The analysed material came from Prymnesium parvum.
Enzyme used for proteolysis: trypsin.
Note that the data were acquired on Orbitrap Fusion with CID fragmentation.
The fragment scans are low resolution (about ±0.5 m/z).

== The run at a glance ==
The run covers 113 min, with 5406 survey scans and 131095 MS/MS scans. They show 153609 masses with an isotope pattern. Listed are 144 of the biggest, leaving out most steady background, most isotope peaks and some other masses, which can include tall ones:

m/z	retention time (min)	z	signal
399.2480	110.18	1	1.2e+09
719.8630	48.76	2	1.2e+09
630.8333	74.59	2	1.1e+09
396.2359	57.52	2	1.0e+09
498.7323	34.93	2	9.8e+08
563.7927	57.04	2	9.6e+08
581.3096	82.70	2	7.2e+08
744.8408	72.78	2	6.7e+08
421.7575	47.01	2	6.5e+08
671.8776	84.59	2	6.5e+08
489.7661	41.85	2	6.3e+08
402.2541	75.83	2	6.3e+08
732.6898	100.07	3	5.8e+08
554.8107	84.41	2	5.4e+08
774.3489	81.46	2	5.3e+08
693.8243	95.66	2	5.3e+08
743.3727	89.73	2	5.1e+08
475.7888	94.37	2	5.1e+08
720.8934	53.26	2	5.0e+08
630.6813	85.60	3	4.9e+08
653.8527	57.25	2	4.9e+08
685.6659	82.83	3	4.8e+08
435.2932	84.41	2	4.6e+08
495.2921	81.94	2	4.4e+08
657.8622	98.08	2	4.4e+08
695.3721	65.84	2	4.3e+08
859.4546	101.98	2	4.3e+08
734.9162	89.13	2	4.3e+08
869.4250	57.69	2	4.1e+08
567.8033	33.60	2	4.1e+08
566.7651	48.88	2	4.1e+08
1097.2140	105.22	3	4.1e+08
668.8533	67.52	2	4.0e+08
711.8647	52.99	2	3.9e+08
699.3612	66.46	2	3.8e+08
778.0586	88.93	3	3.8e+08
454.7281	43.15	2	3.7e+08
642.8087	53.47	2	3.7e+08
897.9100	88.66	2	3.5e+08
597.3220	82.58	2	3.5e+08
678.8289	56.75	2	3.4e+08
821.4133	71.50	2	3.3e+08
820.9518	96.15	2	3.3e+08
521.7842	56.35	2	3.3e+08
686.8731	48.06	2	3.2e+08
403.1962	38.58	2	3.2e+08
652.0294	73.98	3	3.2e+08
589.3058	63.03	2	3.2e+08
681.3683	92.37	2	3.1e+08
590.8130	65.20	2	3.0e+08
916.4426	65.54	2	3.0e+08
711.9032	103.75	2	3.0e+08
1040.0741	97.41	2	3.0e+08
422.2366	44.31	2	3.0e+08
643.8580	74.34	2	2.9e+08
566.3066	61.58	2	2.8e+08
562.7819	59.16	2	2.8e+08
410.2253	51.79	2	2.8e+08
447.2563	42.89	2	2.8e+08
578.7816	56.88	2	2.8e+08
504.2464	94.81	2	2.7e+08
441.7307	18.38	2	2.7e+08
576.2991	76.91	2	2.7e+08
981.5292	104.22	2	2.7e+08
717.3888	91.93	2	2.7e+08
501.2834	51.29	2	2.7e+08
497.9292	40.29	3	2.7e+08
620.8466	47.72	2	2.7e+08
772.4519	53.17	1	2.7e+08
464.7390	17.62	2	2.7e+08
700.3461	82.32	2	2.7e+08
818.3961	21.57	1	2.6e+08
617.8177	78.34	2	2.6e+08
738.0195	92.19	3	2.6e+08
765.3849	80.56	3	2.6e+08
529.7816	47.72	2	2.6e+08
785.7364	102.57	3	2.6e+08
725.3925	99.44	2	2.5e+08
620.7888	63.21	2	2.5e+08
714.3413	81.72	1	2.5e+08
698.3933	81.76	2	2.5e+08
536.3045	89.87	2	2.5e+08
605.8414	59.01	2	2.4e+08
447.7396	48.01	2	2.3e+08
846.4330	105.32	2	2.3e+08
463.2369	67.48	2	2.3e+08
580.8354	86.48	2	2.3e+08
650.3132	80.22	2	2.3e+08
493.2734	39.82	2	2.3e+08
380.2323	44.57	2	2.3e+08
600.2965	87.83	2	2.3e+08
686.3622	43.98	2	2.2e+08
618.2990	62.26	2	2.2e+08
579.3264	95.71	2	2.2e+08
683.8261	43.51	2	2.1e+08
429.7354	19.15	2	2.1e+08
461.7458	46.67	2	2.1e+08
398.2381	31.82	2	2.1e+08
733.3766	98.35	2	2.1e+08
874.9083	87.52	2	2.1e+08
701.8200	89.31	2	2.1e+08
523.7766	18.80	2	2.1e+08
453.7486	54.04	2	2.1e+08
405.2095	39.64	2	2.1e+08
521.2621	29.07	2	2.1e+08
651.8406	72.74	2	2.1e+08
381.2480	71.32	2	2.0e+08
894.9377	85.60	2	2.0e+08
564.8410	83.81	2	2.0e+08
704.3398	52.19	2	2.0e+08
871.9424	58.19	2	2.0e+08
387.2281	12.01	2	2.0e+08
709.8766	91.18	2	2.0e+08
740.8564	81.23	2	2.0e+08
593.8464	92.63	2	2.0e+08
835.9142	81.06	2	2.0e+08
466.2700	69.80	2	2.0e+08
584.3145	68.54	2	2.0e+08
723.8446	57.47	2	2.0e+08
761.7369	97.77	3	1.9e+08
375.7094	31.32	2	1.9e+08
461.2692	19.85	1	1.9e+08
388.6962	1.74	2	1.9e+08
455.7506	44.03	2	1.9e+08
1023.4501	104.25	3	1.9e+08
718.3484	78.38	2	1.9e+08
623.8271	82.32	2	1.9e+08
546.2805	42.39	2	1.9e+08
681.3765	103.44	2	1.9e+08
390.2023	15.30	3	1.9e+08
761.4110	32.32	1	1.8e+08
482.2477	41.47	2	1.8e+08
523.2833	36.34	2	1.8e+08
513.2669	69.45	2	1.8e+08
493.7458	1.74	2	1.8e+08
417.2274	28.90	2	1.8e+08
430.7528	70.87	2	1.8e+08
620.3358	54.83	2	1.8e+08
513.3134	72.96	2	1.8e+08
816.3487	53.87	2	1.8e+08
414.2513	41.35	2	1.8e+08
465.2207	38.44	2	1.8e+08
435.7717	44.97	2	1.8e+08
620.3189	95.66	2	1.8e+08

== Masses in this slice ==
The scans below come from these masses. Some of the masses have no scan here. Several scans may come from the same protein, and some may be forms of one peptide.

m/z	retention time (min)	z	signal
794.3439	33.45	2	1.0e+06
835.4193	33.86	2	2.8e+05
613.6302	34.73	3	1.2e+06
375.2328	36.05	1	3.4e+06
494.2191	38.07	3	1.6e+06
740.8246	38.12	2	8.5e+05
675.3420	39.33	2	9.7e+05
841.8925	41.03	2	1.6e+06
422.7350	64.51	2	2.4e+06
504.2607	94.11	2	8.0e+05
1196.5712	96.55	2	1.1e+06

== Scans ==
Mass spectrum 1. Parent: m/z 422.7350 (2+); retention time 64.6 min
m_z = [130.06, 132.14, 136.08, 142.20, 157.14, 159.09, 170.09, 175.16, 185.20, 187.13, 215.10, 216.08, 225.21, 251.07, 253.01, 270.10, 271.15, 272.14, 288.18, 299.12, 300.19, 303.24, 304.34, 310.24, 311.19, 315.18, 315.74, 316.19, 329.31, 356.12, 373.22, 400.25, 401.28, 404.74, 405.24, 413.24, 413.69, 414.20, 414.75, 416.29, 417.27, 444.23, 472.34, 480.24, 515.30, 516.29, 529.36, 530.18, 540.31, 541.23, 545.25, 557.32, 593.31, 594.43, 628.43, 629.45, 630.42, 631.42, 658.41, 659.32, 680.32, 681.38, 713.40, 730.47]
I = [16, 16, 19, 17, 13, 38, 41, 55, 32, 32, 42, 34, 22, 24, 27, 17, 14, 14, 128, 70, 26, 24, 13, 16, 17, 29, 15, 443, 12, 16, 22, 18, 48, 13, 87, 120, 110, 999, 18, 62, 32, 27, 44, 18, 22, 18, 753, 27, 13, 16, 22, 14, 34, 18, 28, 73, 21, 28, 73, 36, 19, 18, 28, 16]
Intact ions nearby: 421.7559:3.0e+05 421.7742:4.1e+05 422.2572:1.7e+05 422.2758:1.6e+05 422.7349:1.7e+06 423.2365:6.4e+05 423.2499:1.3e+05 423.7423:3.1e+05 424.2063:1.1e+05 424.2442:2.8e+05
Fragment assignments:
y(1) 175.16
y(2) or a(2) 288.18
b(2) 316.19
b(3) 373.22
y(3) 401.28
precursor-H2O++ 414.20
b(4) 444.23
y(4) 472.34
y(5) 529.36
y(5) isotope 530.18
y(6) 658.41
y(6) isotope 659.32
Sequence: WEGALLR 99%
Source protein: Ion transport domain-containing protein (AB1Y20_010086, A0AB34K3W2)

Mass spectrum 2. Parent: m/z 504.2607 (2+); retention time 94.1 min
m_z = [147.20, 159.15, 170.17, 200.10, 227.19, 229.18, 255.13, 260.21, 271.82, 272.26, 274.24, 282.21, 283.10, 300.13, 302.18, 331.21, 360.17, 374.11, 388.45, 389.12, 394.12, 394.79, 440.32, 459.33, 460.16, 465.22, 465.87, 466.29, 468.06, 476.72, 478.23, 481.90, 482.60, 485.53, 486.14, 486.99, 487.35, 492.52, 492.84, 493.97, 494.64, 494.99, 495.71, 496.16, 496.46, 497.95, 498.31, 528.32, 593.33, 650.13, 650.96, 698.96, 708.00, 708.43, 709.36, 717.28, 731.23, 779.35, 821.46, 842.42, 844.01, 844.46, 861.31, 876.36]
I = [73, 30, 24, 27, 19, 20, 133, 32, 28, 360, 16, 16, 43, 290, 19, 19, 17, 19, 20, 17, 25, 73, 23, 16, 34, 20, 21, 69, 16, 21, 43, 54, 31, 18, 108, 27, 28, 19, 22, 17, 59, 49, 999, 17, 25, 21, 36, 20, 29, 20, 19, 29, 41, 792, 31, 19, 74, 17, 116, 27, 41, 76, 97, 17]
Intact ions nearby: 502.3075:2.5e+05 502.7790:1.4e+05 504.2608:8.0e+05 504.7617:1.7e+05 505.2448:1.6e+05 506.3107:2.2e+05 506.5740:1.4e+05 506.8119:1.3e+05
Fragment assignments:
y(1) 147.20
y(2) 260.21
a(2) 272.26
b(2) 300.13
y(4) 478.23
precursor-H2O++ 495.71
y(5) 593.33
y(6) 708.43
y(6) isotope 709.36
y(7) 821.46
b(7) 861.31
Sequence: WLDDFAIK 99%
Source protein: Apolipoprotein D (AB1Y20_021780, A0AB34JKR0)

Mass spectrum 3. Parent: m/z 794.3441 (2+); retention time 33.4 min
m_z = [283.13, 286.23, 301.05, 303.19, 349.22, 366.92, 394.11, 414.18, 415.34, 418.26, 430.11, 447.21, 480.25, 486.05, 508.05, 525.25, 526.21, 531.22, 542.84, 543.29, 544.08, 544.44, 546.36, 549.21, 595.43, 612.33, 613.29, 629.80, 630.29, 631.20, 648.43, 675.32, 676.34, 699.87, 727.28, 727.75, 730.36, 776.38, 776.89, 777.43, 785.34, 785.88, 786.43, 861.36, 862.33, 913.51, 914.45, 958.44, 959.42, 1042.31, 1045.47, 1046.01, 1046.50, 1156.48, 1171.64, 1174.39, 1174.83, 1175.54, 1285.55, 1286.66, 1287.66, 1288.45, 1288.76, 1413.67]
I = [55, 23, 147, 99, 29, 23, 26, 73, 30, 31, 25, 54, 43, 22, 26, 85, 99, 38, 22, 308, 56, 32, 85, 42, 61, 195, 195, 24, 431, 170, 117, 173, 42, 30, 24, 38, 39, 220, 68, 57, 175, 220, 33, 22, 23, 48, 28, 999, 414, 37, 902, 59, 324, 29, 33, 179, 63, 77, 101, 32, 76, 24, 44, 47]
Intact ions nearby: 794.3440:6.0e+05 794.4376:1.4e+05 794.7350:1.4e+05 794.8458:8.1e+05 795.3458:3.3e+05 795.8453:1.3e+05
Fragment assignments:
b(3)-H2O 283.13
y(2)-NH3 286.23
b(3) 301.05
y(2) 303.19
b(4) 414.18
y(3) 418.26
b(5)-H2O 525.25
b(5)-NH3 526.21
b(5) 543.29
y(4) 546.36
b(6)-H2O 612.33
b(6)-NH3 613.29
b(6) 630.29
b(6) isotope 631.20
y(5) 675.32
y(5) isotope 676.34
b(7) 727.28
precursor-H2O++ 785.34
y(7) 861.36
b(9) 913.51
b(9) isotope 914.45
y(8) 958.44
y(8) isotope 959.42
b(10) 1042.31
y(9) 1045.47
y(10)-H2O 1156.48
y(10) 1174.39
b(12) 1285.55
b(12) isotope 1286.66
y(11) 1287.66
b(13) 1413.67
Sequence: DGQLESPGEEQDQR 99%
Source protein: Ion transport domain-containing protein (AB1Y20_010086, A0AB34K3W2)

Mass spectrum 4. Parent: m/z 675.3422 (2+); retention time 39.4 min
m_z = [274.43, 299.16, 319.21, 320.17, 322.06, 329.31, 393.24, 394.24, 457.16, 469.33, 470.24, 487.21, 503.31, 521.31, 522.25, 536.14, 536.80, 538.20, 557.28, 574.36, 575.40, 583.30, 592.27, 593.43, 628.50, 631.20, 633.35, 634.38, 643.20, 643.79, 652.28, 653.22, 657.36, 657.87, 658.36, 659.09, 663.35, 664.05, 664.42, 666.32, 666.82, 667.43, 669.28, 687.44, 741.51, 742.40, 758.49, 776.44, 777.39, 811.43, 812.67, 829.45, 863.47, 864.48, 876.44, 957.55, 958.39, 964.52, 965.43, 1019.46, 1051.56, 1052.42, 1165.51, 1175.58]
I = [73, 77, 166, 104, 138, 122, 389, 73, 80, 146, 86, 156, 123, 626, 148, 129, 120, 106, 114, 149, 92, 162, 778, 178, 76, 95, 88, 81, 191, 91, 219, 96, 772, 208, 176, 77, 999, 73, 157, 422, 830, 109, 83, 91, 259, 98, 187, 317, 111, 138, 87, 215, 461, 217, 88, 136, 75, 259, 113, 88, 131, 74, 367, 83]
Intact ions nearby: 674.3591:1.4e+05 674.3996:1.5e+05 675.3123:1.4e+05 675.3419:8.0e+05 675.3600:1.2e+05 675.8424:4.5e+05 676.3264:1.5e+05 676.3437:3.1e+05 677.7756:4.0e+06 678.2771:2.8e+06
Fragment assignments:
b(3) 299.16
y(2) 322.06
y(3) 393.24
y(3) isotope 394.24
b(5)-H2O 469.33
b(5) 487.21
y(4)-H2O 503.31
y(4) 521.31
y(4) isotope 522.25
b(6)-NH3 557.28
b(6) or y(5)-H2O 574.36
y(11)++ 583.30
y(5) 592.27
y(5) isotope 593.43
y(6) 663.35
precursor-H2O++ 666.82
b(7) 687.44
b(8) 758.49
y(7) 776.44
y(7) isotope 777.39
b(9)-H2O 811.43
b(9) 829.45
y(8) 863.47
y(8) isotope 864.48
b(10) 957.55
b(10) isotope 958.39
y(9) 964.52
y(9) isotope 965.43
y(10) 1051.56
y(10) isotope 1052.42
y(11) 1165.51
b(12) 1175.58
Sequence: LANSTSIAAQAM(ox)R 99%
Source protein: Ion transport domain-containing protein (AB1Y20_010086, A0AB34K3W2)

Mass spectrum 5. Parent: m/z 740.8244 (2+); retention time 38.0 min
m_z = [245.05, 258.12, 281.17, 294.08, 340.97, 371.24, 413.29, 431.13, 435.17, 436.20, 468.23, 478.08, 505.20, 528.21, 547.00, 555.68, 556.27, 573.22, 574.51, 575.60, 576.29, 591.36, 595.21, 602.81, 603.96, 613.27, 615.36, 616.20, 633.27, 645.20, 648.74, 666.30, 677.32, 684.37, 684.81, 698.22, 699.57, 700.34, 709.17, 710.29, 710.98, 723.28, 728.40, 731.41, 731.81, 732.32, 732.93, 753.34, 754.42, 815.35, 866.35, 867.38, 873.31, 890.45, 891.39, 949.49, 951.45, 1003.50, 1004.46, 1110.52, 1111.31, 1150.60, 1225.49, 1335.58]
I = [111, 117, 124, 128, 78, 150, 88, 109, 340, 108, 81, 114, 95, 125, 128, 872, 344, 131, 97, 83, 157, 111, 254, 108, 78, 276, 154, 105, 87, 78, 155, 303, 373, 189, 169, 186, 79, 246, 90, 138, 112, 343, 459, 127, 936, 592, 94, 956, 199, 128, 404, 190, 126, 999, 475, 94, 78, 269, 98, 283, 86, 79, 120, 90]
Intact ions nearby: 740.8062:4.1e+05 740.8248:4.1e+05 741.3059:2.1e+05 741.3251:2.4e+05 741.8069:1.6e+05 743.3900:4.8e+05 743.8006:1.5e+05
Fragment assignments:
y(5) 435.17
y(5) isotope 436.20
b(5) 478.08
b(6)-H2O 573.22
b(6) 591.36
y(6) 595.21
y(12)++ 633.27
y(7) 666.30
a(7) 700.34
b(7)-H2O 710.29
b(7) 728.40
precursor-H2O++ 731.81
y(8) 753.34
y(8) isotope 754.42
b(8) 815.35
y(9) 890.45
y(9) isotope 891.39
y(10) 1003.50
y(10) isotope 1004.46
y(11) 1150.60
y(13)-NH3 1335.58
Sequence: AGSDFLHSAC(cam)SGGSK 99%
Source protein: Ion transport domain-containing protein (AB1Y20_010086, A0AB34K3W2)

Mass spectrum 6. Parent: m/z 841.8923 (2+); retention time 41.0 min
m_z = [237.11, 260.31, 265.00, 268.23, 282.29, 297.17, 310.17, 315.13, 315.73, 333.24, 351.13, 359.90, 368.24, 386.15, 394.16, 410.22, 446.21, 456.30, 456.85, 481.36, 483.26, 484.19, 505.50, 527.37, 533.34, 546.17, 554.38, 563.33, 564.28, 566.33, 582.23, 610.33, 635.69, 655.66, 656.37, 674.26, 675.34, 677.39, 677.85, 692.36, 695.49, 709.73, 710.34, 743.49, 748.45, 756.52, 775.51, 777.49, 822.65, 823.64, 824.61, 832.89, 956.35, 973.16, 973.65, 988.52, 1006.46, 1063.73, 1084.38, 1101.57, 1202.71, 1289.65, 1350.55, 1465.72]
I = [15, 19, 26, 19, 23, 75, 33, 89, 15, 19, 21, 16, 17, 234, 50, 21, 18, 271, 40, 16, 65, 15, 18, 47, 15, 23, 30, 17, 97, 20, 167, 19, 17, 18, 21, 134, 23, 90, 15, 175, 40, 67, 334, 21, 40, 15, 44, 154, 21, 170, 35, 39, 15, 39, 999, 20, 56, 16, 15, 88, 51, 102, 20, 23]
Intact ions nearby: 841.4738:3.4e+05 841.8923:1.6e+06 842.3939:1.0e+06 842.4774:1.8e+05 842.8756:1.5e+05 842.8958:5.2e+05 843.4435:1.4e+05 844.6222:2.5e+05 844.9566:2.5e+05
Fragment assignments:
a(2) 237.11
b(2) 265.00
y(3)-H2O 315.13
y(3) 333.24
b(3) 394.16
y(5) 533.34
a(5) 554.38
b(5)-H2O 564.28
b(5) 582.23
y(7) 677.39
b(6)-H2O 692.36
b(6) 710.34
y(8) 748.45
precursor-H2O++ 832.89
y(10) 973.65
b(9) 1006.46
y(11) 1101.57
y(12) 1202.71
y(13) 1289.65
b(13) 1350.55
b(14) 1465.72
Sequence: TYESTQPQAGSLSDAK 99%
Source protein: Ion transport domain-containing protein (AB1Y20_010086, A0AB34K3W2)

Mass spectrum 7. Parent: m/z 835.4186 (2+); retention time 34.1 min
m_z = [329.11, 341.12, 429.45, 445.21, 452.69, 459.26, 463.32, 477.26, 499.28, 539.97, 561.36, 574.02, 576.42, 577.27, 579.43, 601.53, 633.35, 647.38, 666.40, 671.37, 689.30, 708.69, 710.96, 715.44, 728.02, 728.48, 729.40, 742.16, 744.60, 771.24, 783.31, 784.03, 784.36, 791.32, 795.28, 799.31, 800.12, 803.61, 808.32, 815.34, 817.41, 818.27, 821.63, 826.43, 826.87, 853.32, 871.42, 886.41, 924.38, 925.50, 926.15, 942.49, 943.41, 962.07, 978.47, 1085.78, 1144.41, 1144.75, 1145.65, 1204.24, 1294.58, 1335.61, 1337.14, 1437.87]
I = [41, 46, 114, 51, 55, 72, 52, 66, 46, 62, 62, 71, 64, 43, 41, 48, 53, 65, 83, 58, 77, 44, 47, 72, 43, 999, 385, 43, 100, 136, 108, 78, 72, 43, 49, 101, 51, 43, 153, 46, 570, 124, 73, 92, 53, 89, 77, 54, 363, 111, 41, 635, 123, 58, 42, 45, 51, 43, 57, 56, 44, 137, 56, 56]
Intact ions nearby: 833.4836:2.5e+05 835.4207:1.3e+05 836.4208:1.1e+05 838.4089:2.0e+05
Fragment assignments:
y(4)-H2O 445.21
y(4) 463.32
y(7) 728.48
y(7) isotope 729.40
y(8) 799.31
y(8) isotope 800.12
precursor-H2O++ 826.43
b(10)-H2O 853.32
b(10) 871.42
y(9) 886.41
b(11)-H2O 924.38
b(11)-H2O isotope 925.50
b(11) 942.49
b(11) isotope 943.41
y(11) 1144.41
b(15) 1335.61
Sequence: VAAAAAAEESAPPAQTSK 90%
Source protein: RNA helicase (AB1Y20_012862, A0AB34IJT3)

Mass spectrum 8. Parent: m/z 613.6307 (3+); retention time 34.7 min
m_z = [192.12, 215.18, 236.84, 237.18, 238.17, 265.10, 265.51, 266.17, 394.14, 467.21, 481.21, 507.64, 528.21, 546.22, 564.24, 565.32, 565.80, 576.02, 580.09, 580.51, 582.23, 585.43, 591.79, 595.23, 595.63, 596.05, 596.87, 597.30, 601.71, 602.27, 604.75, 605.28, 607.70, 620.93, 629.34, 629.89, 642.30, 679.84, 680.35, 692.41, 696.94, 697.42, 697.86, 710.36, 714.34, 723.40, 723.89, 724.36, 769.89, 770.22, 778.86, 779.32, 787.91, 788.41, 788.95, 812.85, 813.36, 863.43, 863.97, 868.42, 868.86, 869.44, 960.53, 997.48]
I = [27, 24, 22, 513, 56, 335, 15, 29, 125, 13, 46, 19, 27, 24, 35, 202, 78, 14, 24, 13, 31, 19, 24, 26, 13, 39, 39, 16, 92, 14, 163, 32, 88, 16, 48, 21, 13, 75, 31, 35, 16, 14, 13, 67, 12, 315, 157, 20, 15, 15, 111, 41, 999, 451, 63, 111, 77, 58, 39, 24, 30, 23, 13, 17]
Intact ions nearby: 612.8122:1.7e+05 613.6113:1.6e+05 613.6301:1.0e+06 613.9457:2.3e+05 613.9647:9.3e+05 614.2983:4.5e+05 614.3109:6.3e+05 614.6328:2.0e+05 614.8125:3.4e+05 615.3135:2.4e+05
Relative to scan 6, this peptide measures about 156.10 Da heavier. Recurring here: scan 6's b(2), b(3), b(5) and b(6).
Fragment assignments:
a(2) 237.18
b(2) 265.10
b(3) 394.14
b(4) 481.21
b(5)-H2O 564.24
y(11)++ 565.32
b(5) 582.23
precursor-H2O+++ 607.70
y(12)++ 629.34
y(13)++ 679.84
b(6) 710.36
y(14)++ 723.40
y(15)-H2O++ 778.86
y(15)++ 787.91
Sequence: TYESTQPQAGSLSDAKR 90%
Source protein: Ion transport domain-containing protein (AB1Y20_010086, A0AB34K3W2)

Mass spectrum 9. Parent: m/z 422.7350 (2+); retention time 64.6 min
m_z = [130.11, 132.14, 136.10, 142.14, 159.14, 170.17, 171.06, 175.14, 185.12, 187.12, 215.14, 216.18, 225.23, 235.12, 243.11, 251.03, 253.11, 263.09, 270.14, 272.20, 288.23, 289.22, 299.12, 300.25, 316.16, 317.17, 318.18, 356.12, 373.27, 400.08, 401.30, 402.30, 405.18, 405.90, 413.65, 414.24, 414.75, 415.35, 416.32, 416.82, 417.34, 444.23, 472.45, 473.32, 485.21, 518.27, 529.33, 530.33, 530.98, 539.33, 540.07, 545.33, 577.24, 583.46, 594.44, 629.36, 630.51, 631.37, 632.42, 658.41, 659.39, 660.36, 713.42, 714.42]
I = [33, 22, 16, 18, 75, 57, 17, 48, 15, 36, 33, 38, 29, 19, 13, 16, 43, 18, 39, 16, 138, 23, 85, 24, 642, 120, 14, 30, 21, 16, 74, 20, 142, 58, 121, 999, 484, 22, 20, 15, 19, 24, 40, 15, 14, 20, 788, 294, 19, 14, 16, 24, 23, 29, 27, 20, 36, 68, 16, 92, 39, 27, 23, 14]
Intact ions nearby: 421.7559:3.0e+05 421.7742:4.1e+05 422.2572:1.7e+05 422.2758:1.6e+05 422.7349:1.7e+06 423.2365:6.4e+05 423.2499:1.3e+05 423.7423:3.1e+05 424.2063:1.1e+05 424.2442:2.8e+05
The same precursor as scan 1 and at about the same time. Recurring here: that scan's b(2), b(3), b(4), y(1), y(3), y(4), y(5) and y(6).
Fragment assignments:
y(1) 175.14
y(2) 288.23
b(2)-NH3 299.12
b(2) 316.16
b(3) 373.27
y(3) 401.30
y(3) isotope 402.30
precursor-H2O++ 413.65
b(4) 444.23
y(4) 472.45
y(4) isotope 473.32
y(5) 529.33
y(5) isotope 530.33
y(6) 658.41
y(6) isotope 659.39
Sequence: WEGALLR 99%
Source protein: Ion transport domain-containing protein (AB1Y20_010086, A0AB34K3W2)

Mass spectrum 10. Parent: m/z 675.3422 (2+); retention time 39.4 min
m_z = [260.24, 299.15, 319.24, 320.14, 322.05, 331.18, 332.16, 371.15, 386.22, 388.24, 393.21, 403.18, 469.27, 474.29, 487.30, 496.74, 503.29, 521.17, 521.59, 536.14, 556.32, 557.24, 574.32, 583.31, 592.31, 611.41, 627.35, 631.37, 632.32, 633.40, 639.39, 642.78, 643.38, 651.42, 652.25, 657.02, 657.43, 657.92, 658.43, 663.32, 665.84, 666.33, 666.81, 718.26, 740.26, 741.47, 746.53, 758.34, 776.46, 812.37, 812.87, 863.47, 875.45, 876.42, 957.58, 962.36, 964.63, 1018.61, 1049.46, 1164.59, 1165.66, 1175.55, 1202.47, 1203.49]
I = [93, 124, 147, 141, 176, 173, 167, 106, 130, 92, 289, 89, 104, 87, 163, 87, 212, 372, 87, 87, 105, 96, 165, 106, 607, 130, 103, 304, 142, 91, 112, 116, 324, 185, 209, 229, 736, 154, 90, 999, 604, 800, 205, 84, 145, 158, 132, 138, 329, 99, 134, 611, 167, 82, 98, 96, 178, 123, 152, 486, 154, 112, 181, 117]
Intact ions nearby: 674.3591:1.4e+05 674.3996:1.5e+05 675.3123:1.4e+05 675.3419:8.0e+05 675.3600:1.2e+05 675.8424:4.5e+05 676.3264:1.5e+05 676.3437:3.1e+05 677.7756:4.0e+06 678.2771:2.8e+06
Same precursor as scan 4 and at about the same time. Recurring here: that scan's y(3), y(4), y(5), y(6), y(7), y(8), y(9) and y(11)++.
Fragment assignments:
b(3) 299.15
y(2) 322.05
b(4) 386.22
y(3) 393.21
b(5)-H2O 469.27
b(5) 487.30
y(4)-H2O 503.29
y(4) 521.17
b(6)-H2O 556.32
b(6) or y(5)-H2O 574.32
y(11)++ 583.31
y(5) 592.31
y(6) 663.32
precursor-H2O++ 666.33
b(8)-NH3 741.47
b(8) 758.34
y(7) 776.46
b(9)-NH3 812.37
y(8) 863.47
b(10) 957.58
y(9) 964.63
b(12) 1175.55
Sequence: LANSTSIAAQAM(ox)R 99%
Source protein: Ion transport domain-containing protein (AB1Y20_010086, A0AB34K3W2)

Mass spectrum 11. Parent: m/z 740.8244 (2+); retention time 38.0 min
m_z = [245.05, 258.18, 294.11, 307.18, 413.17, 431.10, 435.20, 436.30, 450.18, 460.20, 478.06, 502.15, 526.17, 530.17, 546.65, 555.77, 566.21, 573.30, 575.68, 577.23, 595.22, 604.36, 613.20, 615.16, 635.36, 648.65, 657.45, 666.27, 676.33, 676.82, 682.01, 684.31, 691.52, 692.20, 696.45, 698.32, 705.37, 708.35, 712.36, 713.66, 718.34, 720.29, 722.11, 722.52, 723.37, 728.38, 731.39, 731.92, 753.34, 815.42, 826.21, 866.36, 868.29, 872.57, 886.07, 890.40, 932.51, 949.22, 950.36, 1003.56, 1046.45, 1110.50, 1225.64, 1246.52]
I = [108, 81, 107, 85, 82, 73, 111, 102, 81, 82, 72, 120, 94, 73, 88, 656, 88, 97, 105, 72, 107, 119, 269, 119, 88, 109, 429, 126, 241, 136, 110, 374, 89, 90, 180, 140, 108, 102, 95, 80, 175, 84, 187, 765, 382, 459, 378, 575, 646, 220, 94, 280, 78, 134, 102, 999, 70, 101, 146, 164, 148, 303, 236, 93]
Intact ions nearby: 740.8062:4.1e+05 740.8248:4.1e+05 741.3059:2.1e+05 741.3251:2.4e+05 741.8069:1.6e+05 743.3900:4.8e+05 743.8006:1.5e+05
The same precursor as scan 5 and at about the same time. Recurring here: scan 5's b(7), b(8), y(5), y(6), y(7), y(8), y(9) and y(10).
Fragment assignments:
y(5) 435.20
a(5) 450.18
b(5)-H2O 460.20
b(5) 478.06
b(6)-H2O 573.30
y(6)-H2O 577.23
y(6) 595.22
y(7) 666.27
y(13)++ 676.82
y(14)++ 705.37
b(7) 728.38
precursor-H2O++ 731.92
y(8) 753.34
b(8) 815.42
b(9)-H2O 868.29
y(9) 890.40
y(10) 1003.56
b(10) 1046.45
Sequence: AGSDFLHSAC(cam)SGGSK 99%
Source protein: Ion transport domain-containing protein (AB1Y20_010086, A0AB34K3W2)

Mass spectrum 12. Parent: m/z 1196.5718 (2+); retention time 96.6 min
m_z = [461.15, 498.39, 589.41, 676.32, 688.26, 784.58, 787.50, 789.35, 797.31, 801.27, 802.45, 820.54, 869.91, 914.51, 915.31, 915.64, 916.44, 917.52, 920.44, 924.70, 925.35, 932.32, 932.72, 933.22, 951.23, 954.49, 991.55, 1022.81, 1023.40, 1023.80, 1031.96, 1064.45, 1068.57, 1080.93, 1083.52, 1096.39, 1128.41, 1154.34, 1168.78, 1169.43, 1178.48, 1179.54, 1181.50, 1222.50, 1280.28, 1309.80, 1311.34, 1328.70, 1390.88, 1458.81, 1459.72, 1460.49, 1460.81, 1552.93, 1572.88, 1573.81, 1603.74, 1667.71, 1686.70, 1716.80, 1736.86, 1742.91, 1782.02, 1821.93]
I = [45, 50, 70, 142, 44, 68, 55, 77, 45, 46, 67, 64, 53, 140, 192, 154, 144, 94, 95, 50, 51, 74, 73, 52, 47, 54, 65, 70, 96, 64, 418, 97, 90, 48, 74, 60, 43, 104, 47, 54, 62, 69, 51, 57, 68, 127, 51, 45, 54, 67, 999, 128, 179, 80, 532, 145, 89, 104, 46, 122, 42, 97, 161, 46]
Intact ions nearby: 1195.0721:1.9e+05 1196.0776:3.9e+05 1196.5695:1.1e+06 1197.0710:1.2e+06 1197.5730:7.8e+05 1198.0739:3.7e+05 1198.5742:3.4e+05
Fragment assignments:
y(3) 461.15
b(5) 498.39
y(4) 589.41
y(5) 676.32
y(6) 789.35
b(9) 954.49
y(18)++ 1031.96
y(8) 1064.45
b(10) 1083.52
y(10) 1222.50
y(11) 1309.80
b(13) 1328.70
b(14)-NH3 1458.81
y(13) 1552.93
b(15) 1603.74
y(14) 1667.71
b(16) 1716.80
y(15) 1782.02
Sequence: SIEPALNDNESSAFQISQWQK 99%
Source protein: Ion transport domain-containing protein (AB1Y20_010086, A0AB34K3W2)

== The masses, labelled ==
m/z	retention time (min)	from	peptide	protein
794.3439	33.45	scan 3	DGQLESPGEEQDQR	Ion transport domain-containing protein (A0AB34K3W2)
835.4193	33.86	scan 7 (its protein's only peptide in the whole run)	VAAAAAAEESAPPAQTSK	RNA helicase (A0AB34IJT3) (rests on one peptide)
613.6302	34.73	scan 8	TYESTQPQAGSLSDAKR	Ion transport domain-containing protein (A0AB34K3W2)
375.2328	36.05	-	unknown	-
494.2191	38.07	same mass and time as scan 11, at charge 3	AGSDFLHSAC(cam)SGGSK	Ion transport domain-containing protein (A0AB34K3W2)
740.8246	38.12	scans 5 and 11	AGSDFLHSAC(cam)SGGSK	Ion transport domain-containing protein (A0AB34K3W2)
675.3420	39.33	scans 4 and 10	LANSTSIAAQAM(ox)R	Ion transport domain-containing protein (A0AB34K3W2)
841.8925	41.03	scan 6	TYESTQPQAGSLSDAK	Ion transport domain-containing protein (A0AB34K3W2)
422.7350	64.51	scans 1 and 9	WEGALLR	Ion transport domain-containing protein (A0AB34K3W2)
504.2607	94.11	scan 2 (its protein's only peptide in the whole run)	WLDDFAIK	Apolipoprotein D (A0AB34JKR0) (rests on one peptide)
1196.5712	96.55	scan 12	SIEPALNDNESSAFQISQWQK	Ion transport domain-containing protein (A0AB34K3W2)

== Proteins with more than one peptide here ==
- Scans 1, 3, 4, 5, 6, 8, 9, 10, 11 and 12: 7 peptides of Ion transport domain-containing protein (AB1Y20_010086, A0AB34K3W2). These scans cover residues 490-502, 544-558, 577-583, 983-999, 1004-1024 and 1073-1086 of its 1115 residues.